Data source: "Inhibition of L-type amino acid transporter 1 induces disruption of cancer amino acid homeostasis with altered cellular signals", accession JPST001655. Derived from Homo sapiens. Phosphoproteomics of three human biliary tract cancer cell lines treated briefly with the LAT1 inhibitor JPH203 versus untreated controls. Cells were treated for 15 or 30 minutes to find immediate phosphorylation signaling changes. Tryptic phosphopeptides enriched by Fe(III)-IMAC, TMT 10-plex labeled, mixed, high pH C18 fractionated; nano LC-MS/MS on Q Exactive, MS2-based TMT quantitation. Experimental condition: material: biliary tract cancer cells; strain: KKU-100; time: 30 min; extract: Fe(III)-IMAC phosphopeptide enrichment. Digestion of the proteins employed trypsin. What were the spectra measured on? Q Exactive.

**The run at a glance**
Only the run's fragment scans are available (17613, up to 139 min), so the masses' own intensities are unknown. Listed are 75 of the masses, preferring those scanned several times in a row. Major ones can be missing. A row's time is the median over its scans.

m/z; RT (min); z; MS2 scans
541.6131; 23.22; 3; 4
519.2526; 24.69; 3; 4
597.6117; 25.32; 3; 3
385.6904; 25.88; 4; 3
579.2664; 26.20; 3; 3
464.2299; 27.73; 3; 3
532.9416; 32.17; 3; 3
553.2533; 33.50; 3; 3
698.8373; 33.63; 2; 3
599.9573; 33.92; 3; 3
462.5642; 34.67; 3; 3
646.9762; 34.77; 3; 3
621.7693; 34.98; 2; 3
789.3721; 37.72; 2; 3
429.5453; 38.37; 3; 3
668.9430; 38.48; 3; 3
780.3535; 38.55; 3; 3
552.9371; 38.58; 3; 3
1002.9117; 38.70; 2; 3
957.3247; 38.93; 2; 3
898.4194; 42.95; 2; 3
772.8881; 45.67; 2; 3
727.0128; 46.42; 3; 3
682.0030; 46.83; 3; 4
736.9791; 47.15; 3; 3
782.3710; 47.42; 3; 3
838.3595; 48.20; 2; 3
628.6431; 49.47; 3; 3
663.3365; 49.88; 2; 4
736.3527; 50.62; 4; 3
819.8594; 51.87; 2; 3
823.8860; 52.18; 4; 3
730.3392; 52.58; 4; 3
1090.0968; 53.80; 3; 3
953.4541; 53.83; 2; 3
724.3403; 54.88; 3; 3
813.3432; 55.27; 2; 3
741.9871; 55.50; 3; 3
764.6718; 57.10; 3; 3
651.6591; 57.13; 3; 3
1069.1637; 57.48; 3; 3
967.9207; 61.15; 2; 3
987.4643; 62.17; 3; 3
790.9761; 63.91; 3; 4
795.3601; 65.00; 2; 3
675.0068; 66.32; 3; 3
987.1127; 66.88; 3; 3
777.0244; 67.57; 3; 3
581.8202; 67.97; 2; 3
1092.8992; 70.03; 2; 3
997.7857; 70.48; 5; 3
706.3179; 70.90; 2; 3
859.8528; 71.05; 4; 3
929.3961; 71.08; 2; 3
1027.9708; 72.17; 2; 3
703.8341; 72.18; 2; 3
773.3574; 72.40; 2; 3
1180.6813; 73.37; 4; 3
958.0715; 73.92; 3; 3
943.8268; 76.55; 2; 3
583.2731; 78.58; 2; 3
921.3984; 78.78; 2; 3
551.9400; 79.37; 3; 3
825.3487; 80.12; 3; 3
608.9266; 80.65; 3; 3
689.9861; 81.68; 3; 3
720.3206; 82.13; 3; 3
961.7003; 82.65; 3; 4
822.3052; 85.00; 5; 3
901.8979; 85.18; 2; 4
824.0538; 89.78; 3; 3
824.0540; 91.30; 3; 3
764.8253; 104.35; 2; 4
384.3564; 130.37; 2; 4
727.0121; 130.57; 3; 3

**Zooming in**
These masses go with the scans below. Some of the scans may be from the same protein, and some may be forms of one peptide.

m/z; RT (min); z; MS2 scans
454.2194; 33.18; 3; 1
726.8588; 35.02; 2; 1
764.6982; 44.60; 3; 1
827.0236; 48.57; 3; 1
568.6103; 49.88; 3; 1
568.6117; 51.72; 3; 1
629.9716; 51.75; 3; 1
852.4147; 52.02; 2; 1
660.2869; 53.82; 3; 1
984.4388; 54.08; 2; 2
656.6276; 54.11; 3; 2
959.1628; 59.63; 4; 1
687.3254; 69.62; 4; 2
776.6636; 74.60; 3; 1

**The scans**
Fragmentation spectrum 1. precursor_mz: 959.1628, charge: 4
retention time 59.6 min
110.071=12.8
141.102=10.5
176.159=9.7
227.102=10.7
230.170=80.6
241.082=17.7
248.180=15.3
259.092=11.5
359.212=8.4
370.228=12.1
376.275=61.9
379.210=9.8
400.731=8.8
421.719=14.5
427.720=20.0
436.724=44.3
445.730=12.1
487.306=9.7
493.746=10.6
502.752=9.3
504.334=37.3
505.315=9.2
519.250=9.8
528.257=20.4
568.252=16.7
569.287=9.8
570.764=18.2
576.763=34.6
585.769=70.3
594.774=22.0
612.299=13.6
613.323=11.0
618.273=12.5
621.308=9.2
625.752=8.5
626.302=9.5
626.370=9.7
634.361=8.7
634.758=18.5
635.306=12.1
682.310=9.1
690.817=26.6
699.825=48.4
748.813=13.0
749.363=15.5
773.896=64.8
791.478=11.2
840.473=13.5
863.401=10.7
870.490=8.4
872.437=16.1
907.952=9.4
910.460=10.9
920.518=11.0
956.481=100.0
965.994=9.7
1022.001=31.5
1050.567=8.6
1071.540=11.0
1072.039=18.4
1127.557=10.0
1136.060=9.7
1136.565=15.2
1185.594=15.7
What each peak is: 376.28 is y1, 504.33 is y2, 791.48 is y5, 920.52 is y6, 773.90 is y11²⁺, 487.31 is y2-NH3, 907.95 is y14-H3PO4²⁺, 956.48 is y15-H3PO4²⁺, 1022.00 is y16-H3PO4²⁺, 1071.54 is y17-H3PO4²⁺, 1136.06 is y18-H3PO4²⁺, 1185.59 is y19-H3PO4²⁺, 379.21 is b5-H3PO4²⁺, 872.44 is b6-H3PO4, 436.72 is b6-H3PO4²⁺, 493.75 is b7-H3PO4²⁺, 634.76 is b9-H3PO4²⁺, 748.81 is b11-H3PO4²⁺, 230.17 is cleaved tag, 1072.04 is y17-H3PO4²⁺ isotope, 1136.57 is y18-H3PO4²⁺ isotope
Potential peptides:
1. [TMT6plex]-RNTSS[Phospho]DNS[Phospho]DVEVMPAQS[Phospho]PREDEESSIQK[TMT6plex] 0.50
2. [TMT6plex]-RNTS[Phospho]SDNS[Phospho]DVEVMPAQS[Phospho]PREDEESSIQK[TMT6plex] 0.30
3. [TMT6plex]-RNT[Phospho]SSDNS[Phospho]DVEVMPAQS[Phospho]PREDEESSIQK[TMT6plex] 0.20
Localization is not certain.
Protein: Chromodomain-helicase-DNA-binding protein 8 (CHD8, Q9HCK8)

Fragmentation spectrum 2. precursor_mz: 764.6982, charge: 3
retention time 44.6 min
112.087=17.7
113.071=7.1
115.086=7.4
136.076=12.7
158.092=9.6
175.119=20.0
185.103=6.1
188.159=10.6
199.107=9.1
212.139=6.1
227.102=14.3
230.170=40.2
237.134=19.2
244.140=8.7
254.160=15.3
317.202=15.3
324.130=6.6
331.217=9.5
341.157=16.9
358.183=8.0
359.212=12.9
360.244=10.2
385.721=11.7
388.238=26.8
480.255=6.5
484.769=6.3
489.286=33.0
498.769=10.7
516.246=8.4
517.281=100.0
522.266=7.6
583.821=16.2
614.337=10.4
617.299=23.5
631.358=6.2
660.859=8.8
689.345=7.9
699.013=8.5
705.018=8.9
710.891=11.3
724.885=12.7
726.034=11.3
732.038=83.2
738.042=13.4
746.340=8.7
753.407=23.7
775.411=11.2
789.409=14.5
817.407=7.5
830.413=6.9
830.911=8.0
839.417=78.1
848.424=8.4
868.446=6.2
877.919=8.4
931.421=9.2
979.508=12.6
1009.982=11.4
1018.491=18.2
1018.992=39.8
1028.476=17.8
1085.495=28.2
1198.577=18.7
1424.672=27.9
What each peak is: 175.12 is y1, 317.20 is b1, 388.24 is b2, 517.28 is b3, 614.34 is b4, 385.72 is b5²⁺, 498.77 is b7²⁺, 583.82 is b9²⁺, 660.86 is b11²⁺, 724.89 is b12²⁺, 789.41 is b13²⁺, 868.45 is b15²⁺, 158.09 is y1-NH3, 244.14 is y2-H3PO4, 358.18 is y3-H3PO4, 516.25 is y5-H3PO4, 617.30 is y6-H3PO4, 746.34 is y7-H3PO4, 931.42 is y9-H3PO4, 1028.48 is y10-H3PO4, 1085.50 is y11-H3PO4, 1198.58 is y12-H3PO4, 1424.67 is y14-H3PO4, 839.42 is y16-H3PO4²⁺, 753.41 is b5-NH3, 979.51 is b7-NH3, 360.24 is a2, 489.29 is a3, 732.04 is precursor-H3PO4³⁺, 199.11 is int. EP-CO, 227.10 is int. EP, 254.16 is int. PR, 480.26 is int. EPRP, 112.09 is immonium R-NH3, 230.17 is cleaved tag
Potential peptides:
1. [TMT6plex]-SAEPRPELGPGQETGTNS[Phospho]R 0.98
Protein: Microtubule cross-linking factor 1 (MTCL1, Q9Y4B5)

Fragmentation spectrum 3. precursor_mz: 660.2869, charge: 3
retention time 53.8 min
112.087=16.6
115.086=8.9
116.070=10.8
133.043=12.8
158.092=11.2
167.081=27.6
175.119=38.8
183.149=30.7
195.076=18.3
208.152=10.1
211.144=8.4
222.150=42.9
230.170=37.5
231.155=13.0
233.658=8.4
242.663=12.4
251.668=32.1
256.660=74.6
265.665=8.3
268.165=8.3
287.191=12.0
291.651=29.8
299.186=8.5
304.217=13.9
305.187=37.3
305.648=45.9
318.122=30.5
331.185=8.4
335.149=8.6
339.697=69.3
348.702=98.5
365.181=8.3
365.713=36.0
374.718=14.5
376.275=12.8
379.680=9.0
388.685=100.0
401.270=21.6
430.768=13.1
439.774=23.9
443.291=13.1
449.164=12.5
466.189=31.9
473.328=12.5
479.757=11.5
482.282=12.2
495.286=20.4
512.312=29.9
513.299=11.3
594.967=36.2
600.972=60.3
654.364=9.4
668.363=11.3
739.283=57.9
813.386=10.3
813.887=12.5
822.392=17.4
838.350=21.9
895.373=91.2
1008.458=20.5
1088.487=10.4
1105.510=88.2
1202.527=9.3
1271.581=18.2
What each peak is: 175.12 is y1, 335.15 is y2, 466.19 is y3, 739.28 is y6, 838.35 is y7, 895.37 is y8, 1008.46 is y9, 1105.51 is y10, 287.19 is b1, 443.29 is b2, 222.15 is b2²⁺, 305.65 is b3²⁺, 158.09 is y1-NH3, 318.12 is y2-NH3, 449.16 is y3-NH3, 1088.49 is y10-NH3, 1271.58 is y12-H3PO4, 512.31 is b3-H3PO4, 256.66 is b3-H3PO4²⁺, 305.19 is b4-H3PO4²⁺, 388.69 is b5-H3PO4²⁺, 183.15 is int. PI-CO, 211.14 is int. PI, 268.17 is int. PIG, 112.09 is immonium R-NH3, 133.04 is immonium C(cam), 230.17 is cleaved tag
Potential peptides:
1. [TMT6plex]-GRS[Phospho]PS[Phospho]PIGVGSEMC[Carbamidomethyl]R 0.99
Protein: Microtubule cross-linking factor 1 (MTCL1, Q9Y4B5)

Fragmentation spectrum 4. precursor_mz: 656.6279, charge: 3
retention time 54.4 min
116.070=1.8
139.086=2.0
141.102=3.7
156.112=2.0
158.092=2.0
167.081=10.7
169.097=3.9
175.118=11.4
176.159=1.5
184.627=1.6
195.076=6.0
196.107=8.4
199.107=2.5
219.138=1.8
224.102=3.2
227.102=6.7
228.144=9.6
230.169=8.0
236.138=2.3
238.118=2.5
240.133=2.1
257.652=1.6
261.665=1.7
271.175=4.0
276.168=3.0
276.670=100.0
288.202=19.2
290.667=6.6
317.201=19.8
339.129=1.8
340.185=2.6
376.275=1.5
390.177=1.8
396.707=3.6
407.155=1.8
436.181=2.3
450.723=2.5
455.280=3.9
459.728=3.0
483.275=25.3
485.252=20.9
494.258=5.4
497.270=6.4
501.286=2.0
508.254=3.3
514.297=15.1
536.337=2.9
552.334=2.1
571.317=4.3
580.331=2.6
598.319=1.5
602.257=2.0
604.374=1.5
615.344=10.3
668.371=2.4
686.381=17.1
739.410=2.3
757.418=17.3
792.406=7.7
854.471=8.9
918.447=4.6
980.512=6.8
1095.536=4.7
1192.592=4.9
What each peak is: 175.12 is y1, 288.20 is y2, 514.30 is y4, 257.65 is y4²⁺, 615.34 is y5, 686.38 is y6, 757.42 is y7, 854.47 is y8, 317.20 is b1, 158.09 is y1-NH3, 271.18 is y2-NH3, 497.27 is y4-NH3, 598.32 is y5-NH3, 668.37 is y6-H2O, 739.41 is y7-H2O, 980.51 is y10-H3PO4, 1095.54 is y11-H3PO4, 1192.59 is y12-H3PO4, 483.28 is b3-H3PO4, 580.33 is b4-H3PO4, 792.41 is b6-H3PO4, 141.10 is int. PA-CO, 169.10 is int. PA, 199.11 is int. TP, 227.10 is int. PE, 240.13 is int. PAA, 340.19 is int. PEI, 230.17 is cleaved tag
Potential peptides:
1. [TMT6plex]-SPS[Phospho]PPDGS[Phospho]PAATPEIR 0.98
Protein: Myc box-dependent-interacting protein 1 (BIN1, O00499)

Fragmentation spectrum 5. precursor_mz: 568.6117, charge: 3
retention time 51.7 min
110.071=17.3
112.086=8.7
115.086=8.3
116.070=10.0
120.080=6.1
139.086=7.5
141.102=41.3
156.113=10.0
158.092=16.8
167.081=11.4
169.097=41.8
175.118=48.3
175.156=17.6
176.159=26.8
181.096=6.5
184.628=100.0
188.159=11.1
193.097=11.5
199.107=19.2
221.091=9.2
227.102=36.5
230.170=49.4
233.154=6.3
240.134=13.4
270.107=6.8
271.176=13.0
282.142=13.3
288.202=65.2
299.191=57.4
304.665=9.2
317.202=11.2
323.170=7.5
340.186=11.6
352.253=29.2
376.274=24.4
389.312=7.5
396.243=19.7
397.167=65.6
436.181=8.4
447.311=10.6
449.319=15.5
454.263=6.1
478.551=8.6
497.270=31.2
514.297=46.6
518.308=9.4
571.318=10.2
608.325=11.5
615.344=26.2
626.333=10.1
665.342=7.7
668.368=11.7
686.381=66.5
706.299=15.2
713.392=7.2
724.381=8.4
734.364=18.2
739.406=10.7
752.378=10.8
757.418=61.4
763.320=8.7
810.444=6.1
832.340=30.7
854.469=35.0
Against scan 4, the neutral mass is about 264.05 Da lighter. The peaks in common include scan 4's y1, y2, y4, y5, y6, y7 and y8.
What each peak is: 175.12 is y1, 288.20 is y2, 514.30 is y4, 615.34 is y5, 686.38 is y6, 757.42 is y7, 854.47 is y8, 397.17 is b1, 706.30 is b4, 763.32 is b5, 158.09 is y1-NH3, 271.18 is y2-NH3, 497.27 is y4-NH3, 668.37 is y6-H2O, 739.41 is y7-H2O, 396.24 is b2-H3PO4, 608.33 is b4-H3PO4, 665.34 is b5-H3PO4, 752.38 is b6-H3PO4, 832.34 is b6-H2O, 141.10 is int. PA-CO, 169.10 is int. PA, 181.10 is int. TP-H2O, 199.11 is int. TP, 227.10 is int. PE, 240.13 is int. PAA, 270.11 is int. PDG, 340.19 is int. PEI, 112.09 is immonium R-NH3, 230.17 is cleaved tag
Potential peptides:
1. [TMT6plex]-S[Phospho]PPDGSPAATPEIR 0.99
Protein: Myc box-dependent-interacting protein 1 (BIN1, O00499)

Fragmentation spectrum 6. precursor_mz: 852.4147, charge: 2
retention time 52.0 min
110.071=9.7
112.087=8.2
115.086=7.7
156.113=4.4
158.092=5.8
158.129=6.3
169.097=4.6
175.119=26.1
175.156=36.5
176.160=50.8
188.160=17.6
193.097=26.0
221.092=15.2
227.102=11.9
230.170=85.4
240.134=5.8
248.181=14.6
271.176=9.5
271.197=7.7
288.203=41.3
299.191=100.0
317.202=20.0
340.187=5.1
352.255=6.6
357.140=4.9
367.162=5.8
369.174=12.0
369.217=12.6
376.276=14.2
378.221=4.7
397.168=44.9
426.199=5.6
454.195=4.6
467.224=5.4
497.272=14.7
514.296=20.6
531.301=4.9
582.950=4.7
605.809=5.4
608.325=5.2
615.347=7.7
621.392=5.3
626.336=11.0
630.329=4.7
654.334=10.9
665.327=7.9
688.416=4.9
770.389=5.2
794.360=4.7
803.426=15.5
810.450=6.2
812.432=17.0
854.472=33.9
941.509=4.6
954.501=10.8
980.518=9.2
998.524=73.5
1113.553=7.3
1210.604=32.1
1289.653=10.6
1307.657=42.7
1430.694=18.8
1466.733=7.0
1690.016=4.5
Same neutral mass as scan 5, in a different charge state and at about the same time. Shared peaks include scan 5's b1, y1, y2, y4, y5 and y8.
What each peak is: 175.12 is y1, 288.20 is y2, 514.30 is y4, 615.35 is y5, 854.47 is y8, 941.51 is y9, 998.52 is y10, 1113.55 is y11, 1210.60 is y12, 605.81 is y12²⁺, 1307.66 is y13, 654.33 is y13²⁺, 397.17 is b1, 158.09 is y1-NH3, 271.18 is y2-NH3, 497.27 is y4-NH3, 980.52 is y10-H2O, 1289.65 is y13-H2O, 608.33 is b4-H3PO4, 369.17 is a1, 803.43 is precursor-H3PO4²⁺, 169.10 is int. PA, 227.10 is int. PE, 240.13 is int. PAA, 340.19 is int. PEI, 357.14 is int. PDGS, 367.16 is int. PPDG, 454.20 is int. PPDGS, 112.09 is immonium R-NH3, 230.17 is cleaved tag
Potential peptides:
1. [TMT6plex]-S[Phospho]PPDGSPAATPEIR 0.99
Protein: Myc box-dependent-interacting protein 1 (BIN1, O00499)

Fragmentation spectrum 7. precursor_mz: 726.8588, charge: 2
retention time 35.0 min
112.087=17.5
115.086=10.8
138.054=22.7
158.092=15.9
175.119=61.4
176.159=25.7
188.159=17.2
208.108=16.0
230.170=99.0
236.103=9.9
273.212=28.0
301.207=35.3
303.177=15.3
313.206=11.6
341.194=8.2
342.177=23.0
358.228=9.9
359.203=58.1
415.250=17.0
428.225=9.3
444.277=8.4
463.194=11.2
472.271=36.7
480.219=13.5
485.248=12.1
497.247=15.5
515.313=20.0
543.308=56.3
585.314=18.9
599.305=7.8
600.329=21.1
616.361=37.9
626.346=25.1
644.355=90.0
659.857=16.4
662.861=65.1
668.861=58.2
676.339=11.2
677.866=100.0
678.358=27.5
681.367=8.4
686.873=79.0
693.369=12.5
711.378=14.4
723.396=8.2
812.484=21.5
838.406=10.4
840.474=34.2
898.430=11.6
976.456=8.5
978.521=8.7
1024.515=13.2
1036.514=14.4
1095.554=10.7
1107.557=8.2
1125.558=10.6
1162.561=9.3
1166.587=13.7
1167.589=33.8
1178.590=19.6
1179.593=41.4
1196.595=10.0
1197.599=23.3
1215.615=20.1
What each peak is: 175.12 is y1, 359.20 is y3, 301.21 is b1, 358.23 is b2, 415.25 is b3, 472.27 is b4, 543.31 is b5, 644.36 is b6, 840.47 is b8, 158.09 is y1-NH3, 341.19 is y3-H2O, 342.18 is y3-NH3, 428.23 is y4-H3PO4, 711.38 is y7-H3PO4, 626.35 is b6-H2O, 723.40 is b7-H2O, 273.21 is a1, 444.28 is a4, 515.31 is a5, 616.36 is a6, 812.48 is a8, 677.87 is precursor-H3PO4²⁺, 112.09 is immonium R-NH3, 230.17 is cleaved tag
Potential peptides:
1. [TMT6plex]-AGGGATPVSS[Phospho]PSR 0.95
Protein: Microtubule cross-linking factor 1 (MTCL1, Q9Y4B5)

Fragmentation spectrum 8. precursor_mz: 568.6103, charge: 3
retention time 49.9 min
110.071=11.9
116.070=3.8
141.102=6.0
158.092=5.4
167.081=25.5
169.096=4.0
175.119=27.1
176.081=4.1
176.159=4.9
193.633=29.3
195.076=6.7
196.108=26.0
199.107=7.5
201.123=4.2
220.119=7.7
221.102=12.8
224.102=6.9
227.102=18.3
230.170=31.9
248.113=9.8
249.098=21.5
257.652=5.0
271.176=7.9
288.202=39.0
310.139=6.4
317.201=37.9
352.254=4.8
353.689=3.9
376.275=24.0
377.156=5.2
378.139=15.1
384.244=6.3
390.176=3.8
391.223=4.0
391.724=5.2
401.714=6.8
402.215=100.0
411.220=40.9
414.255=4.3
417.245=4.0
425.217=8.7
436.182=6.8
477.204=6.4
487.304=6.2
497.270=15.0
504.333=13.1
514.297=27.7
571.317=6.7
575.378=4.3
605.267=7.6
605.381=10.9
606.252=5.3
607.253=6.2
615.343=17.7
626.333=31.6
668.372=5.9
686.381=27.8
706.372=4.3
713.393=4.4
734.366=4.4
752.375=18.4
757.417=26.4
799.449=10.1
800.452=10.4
Same precursor as scan 5, but 2 min earlier. A modification may sit on another residue here, which would move the fragments between the two sites. Recurring here: scan 5's y1, y2, y4, y5, y6 and y7.
What each peak is: 175.12 is y1, 288.20 is y2, 417.25 is y3, 514.30 is y4, 257.65 is y4²⁺, 615.34 is y5, 686.38 is y6, 757.42 is y7, 317.20 is b1, 414.26 is b2, 626.33 is b4, 158.09 is y1-NH3, 271.18 is y2-NH3, 497.27 is y4-NH3, 668.37 is y6-H2O, 752.38 is b6-H3PO4, 310.14 is int. PPD, 230.17 is cleaved tag
Potential peptides:
1. [TMT6plex]-SPPDGS[Phospho]PAATPEIR 0.99
Protein: Myc box-dependent-interacting protein 1 (BIN1, O00499)

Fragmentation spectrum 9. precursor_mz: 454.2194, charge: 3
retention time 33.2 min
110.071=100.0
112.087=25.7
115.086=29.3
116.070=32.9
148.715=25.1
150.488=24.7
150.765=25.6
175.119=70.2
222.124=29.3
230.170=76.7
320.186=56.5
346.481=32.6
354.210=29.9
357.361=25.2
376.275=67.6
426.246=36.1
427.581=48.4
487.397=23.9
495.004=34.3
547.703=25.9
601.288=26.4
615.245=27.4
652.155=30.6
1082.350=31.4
What each peak is: none made
Potential peptides: no peptide assigned

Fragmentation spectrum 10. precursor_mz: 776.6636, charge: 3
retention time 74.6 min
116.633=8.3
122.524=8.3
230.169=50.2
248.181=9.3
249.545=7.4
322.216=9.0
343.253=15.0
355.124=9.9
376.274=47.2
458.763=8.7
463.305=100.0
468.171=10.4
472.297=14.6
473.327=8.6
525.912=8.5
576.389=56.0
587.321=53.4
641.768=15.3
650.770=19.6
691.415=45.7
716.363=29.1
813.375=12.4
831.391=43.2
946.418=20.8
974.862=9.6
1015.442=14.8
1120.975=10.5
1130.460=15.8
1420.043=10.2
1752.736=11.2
What each peak is: 376.27 is y1, 463.31 is y2, 576.39 is y3, 691.42 is y4, 343.25 is b1, 472.30 is b2, 587.32 is b3, 716.36 is b4, 831.39 is b5, 946.42 is b6, 458.76 is y6-NH3²⁺, 813.38 is b5-H2O, 1015.44 is b7-H3PO4, 1130.46 is b8-H3PO4, 230.17 is cleaved tag
Potential peptides:
1. [TMT6plex]-LEDEDDS[Phospho]DS[Phospho]ELDLSK[TMT6plex] 0.99
Protein: Chromodomain-helicase-DNA-binding protein 8 (CHD8, Q9HCK8)

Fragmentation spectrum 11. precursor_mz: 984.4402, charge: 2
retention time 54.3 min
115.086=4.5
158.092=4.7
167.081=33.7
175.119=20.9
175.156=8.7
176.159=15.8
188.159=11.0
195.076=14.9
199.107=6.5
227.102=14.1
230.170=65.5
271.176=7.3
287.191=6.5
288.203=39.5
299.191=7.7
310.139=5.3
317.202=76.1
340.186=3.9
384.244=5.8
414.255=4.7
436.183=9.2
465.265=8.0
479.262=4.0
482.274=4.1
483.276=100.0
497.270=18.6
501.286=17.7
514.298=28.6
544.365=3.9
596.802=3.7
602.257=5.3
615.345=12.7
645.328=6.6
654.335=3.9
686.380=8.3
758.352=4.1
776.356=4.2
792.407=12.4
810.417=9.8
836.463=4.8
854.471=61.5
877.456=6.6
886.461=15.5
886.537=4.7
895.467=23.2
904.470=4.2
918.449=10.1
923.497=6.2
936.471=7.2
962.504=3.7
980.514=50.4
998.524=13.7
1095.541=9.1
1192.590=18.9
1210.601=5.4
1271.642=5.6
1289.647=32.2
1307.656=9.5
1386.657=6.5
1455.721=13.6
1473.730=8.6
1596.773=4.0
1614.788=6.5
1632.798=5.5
The same neutral mass as scan 4, in a different charge state and at about the same time. Recurring here: that scan's b1, y1, y2, y4, y5, y6 and y8.
What each peak is: 175.12 is y1, 288.20 is y2, 514.30 is y4, 615.35 is y5, 686.38 is y6, 854.47 is y8, 317.20 is b1, 414.26 is b2, 158.09 is y1-NH3, 271.18 is y2-NH3, 497.27 is y4-NH3, 836.46 is y8-H2O, 923.50 is y9-H3PO4, 980.51 is y10-H3PO4, 1095.54 is y11-H3PO4, 1192.59 is y12-H3PO4, 596.80 is y12-H3PO4²⁺, 1289.65 is y13-H3PO4, 645.33 is y13-H3PO4²⁺, 483.28 is b3-H3PO4, 792.41 is b6-H3PO4, 199.11 is int. TP, 227.10 is int. PE, 310.14 is int. PPD, 340.19 is int. PEI, 230.17 is cleaved tag
Potential peptides:
1. [TMT6plex]-SPS[Phospho]PPDGS[Phospho]PAATPEIR 0.98
Protein: Myc box-dependent-interacting protein 1 (BIN1, O00499)

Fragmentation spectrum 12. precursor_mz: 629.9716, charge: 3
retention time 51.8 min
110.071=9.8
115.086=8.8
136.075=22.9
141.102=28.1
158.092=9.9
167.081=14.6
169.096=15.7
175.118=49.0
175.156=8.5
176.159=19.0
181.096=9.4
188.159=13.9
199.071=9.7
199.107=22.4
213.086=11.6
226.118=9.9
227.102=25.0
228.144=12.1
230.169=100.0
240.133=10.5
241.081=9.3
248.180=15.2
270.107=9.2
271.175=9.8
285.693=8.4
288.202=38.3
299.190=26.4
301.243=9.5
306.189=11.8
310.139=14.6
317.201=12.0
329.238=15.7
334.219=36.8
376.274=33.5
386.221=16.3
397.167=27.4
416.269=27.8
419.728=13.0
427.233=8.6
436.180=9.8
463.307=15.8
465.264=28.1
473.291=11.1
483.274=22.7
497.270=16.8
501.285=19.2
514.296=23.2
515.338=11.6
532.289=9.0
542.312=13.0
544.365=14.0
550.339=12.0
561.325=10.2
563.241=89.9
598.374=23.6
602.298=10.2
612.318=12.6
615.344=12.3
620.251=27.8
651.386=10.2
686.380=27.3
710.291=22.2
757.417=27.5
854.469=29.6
Relative to scan 4, the neutral mass is about 79.97 Da lighter. Recurring here: that scan's b1, y1, y2, y4, y5, y6, y7 and y8.
What each peak is: 175.12 is y1, 288.20 is y2, 514.30 is y4, 615.34 is y5, 686.38 is y6, 757.42 is y7, 854.47 is y8, 317.20 is b1, 501.29 is b3, 158.09 is y1-NH3, 271.18 is y2-NH3, 497.27 is y4-NH3, 483.27 is b3-H2O, 473.29 is a3, 240.13 is int. PAA, 270.11 is int. PDG, 310.14 is int. PPD, 230.17 is cleaved tag
Potential peptides:
1. [TMT6plex]-SPSPPDGS[Phospho]PAATPEIR 0.80
2. [TMT6plex]-S[Phospho]PSPPDGSPAATPEIR 0.15
Localization is not certain.
Protein: Myc box-dependent-interacting protein 1 (BIN1, O00499)

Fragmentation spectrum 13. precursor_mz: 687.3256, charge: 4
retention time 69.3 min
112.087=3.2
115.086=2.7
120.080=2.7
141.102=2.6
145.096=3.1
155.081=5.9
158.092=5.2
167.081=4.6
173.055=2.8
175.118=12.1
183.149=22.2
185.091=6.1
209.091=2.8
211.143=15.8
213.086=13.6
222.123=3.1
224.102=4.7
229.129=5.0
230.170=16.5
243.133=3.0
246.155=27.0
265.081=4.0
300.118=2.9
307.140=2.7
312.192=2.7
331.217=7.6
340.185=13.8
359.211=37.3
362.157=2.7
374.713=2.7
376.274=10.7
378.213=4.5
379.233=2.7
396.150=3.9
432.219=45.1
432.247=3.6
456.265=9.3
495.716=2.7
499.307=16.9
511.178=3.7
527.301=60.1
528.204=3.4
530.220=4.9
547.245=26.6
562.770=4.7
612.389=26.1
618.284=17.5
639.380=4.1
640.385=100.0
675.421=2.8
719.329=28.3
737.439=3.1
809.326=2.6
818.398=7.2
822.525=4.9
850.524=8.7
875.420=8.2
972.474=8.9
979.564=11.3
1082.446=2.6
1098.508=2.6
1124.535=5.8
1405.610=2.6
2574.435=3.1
What each peak is: 175.12 is y1, 246.16 is y2, 432.22 is y4, 547.25 is y5, 618.28 is y6, 719.33 is y7, 818.40 is y8, 875.42 is y9, 972.47 is y10, 359.21 is b1, 456.27 is b2, 527.30 is b3, 640.39 is b4, 737.44 is b5, 850.52 is b6, 979.56 is b7, 158.09 is y1-NH3, 229.13 is y2-NH3, 530.22 is y5-NH3, 331.22 is a1, 499.31 is a3, 612.39 is a4, 822.53 is a6, 155.08 is int. PG, 167.08 is int. SP-H2O, 173.06 is int. N[Deamidated]G, 183.15 is int. LP-CO, 185.09 is int. SP, 211.14 is int. LP, 213.09 is int. PD, 243.13 is int. LE, 340.19 is int. PLE, 379.23 is int. PALP, 112.09 is immonium R-NH3, 230.17 is cleaved tag
Potential peptides:
1. [TMT6plex]-EPALPLEPDS[Phospho]GGNTSPGVTAN[Deamidated]GEAR 0.90
Protein: Rho guanine nucleotide exchange factor 2 (ARHGEF2, Q92974)

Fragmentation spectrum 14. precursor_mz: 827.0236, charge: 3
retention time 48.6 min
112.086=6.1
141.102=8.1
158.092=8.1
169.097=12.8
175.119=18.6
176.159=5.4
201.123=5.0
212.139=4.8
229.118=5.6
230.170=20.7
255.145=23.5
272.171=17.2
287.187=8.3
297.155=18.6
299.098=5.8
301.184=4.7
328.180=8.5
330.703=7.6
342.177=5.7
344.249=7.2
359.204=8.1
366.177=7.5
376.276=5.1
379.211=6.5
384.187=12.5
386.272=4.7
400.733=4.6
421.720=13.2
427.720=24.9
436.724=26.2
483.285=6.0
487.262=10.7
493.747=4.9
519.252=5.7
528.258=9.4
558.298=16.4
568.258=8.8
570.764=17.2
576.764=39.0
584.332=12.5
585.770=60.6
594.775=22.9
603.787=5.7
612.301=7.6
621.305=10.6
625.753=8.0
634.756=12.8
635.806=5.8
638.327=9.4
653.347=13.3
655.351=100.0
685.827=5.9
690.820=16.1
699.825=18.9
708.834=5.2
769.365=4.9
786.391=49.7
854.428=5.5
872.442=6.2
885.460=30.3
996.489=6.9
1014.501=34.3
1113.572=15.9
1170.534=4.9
What each peak is: 175.12 is y1, 272.17 is y2, 359.20 is y3, 487.26 is y4, 558.30 is y5, 655.35 is y6, 328.18 is y6²⁺, 786.39 is y7, 885.46 is y8, 1014.50 is y9, 1113.57 is y10, 386.27 is b1, 301.18 is b3²⁺, 158.09 is y1-NH3, 255.15 is y2-NH3, 342.18 is y3-NH3, 638.33 is y6-NH3, 769.37 is y7-NH3, 996.49 is y9-H2O, 483.29 is b2-NH3, 584.33 is b3-NH3, 379.21 is b5-H3PO4²⁺, 872.44 is b6-H3PO4, 436.72 is b6-H3PO4²⁺, 493.75 is b7-H3PO4²⁺, 634.76 is b9-H3PO4²⁺, 141.10 is int. PA-CO, 169.10 is int. PA, 201.12 is int. VE-CO, 229.12 is int. VE, 297.16 is int. PAQ, 384.19 is int. PAQS, 112.09 is immonium R-NH3, 230.17 is cleaved tag
Potential peptides:
1. [TMT6plex]-RNTSS[Phospho]DNS[Phospho]DVEVMPAQSPR 0.65
2. [TMT6plex]-RNTS[Phospho]SDNS[Phospho]DVEVMPAQSPR 0.30
Localization is not certain.
Protein: Chromodomain-helicase-DNA-binding protein 8 (CHD8, Q9HCK8)

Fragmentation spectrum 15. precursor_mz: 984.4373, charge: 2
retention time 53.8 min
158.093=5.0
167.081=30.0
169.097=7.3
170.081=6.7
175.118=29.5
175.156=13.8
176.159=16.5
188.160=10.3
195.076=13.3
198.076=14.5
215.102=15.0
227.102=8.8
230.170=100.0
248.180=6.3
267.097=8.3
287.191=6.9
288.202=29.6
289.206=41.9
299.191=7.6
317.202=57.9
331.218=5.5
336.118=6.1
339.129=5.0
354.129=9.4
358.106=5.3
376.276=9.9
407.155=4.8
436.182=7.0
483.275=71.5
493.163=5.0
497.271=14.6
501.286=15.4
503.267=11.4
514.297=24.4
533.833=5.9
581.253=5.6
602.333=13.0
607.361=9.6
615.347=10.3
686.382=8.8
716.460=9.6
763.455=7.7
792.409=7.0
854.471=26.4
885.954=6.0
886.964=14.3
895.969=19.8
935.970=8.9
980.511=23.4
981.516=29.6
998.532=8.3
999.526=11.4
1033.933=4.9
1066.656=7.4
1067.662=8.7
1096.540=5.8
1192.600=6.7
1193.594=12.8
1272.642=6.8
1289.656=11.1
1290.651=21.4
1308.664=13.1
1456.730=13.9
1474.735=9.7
Same neutral mass as scan 4, in a different charge state. The peaks in common include scan 4's b1, y1, y2, y4, y5, y6 and y8.
What each peak is: 175.12 is y1, 288.20 is y2, 514.30 is y4, 615.35 is y5, 686.38 is y6, 854.47 is y8, 317.20 is b1, 581.25 is b3, 158.09 is y1-NH3, 497.27 is y4-NH3, 980.51 is y10-H3PO4, 1192.60 is y12-H3PO4, 1289.66 is y13-H3PO4, 483.28 is b3-H3PO4, 792.41 is b6-H3PO4, 289.21 is a1, 230.17 is cleaved tag
Potential peptides:
1. [TMT6plex]-SPS[Phospho]PPDGS[Phospho]PAATPEIR 0.98
Protein: Myc box-dependent-interacting protein 1 (BIN1, O00499)

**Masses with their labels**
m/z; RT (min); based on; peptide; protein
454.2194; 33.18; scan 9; unknown; -
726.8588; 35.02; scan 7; [TMT6plex]-AGGGATPVSS[Phospho]PSR; MTCL1
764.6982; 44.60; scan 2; [TMT6plex]-SAEPRPELGPGQETGTNS[Phospho]R; MTCL1
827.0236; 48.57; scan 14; [TMT6plex]-RNTSS[Phospho]DNS[Phospho]DVEVMPAQSPR (site uncertain); CHD8
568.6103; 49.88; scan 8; [TMT6plex]-SPPDGS[Phospho]PAATPEIR; BIN1
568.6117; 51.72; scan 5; [TMT6plex]-S[Phospho]PPDGSPAATPEIR; BIN1
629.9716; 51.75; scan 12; [TMT6plex]-SPSPPDGS[Phospho]PAATPEIR (site uncertain); BIN1
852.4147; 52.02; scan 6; [TMT6plex]-S[Phospho]PPDGSPAATPEIR; BIN1
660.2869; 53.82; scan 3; [TMT6plex]-GRS[Phospho]PS[Phospho]PIGVGSEMC[Carbamidomethyl]R; MTCL1
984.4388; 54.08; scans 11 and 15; [TMT6plex]-SPS[Phospho]PPDGS[Phospho]PAATPEIR; BIN1
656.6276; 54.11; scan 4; [TMT6plex]-SPS[Phospho]PPDGS[Phospho]PAATPEIR; BIN1
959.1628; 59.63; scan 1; [TMT6plex]-RNTSS[Phospho]DNS[Phospho]DVEVMPAQS[Phospho]PREDEESSIQK[TMT6plex] (site uncertain); CHD8
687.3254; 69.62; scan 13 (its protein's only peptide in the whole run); [TMT6plex]-EPALPLEPDS[Phospho]GGNTSPGVTAN[Deamidated]GEAR; ARHGEF2 (rests on one peptide)
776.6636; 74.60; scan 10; [TMT6plex]-LEDEDDS[Phospho]DS[Phospho]ELDLSK[TMT6plex]; CHD8

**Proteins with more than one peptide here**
- Scans 1, 10 and 14: 3 peptides of Chromodomain-helicase-DNA-binding protein 8 (CHD8, Q9HCK8). These scans cover residues 546-573 and 2063-2077 of its 2581 residues.
- Scans 2, 3 and 7: 3 peptides of Microtubule cross-linking factor 1 (MTCL1, Q9Y4B5). These scans cover residues 1670-1682 and 1791-1824 of its 1905 residues.
- Scans 4, 5, 6, 8, 11, 12 and 15: 2 peptides of Myc box-dependent-interacting protein 1 (BIN1, O00499). These scans cover residues 296-311 of its 593 residues.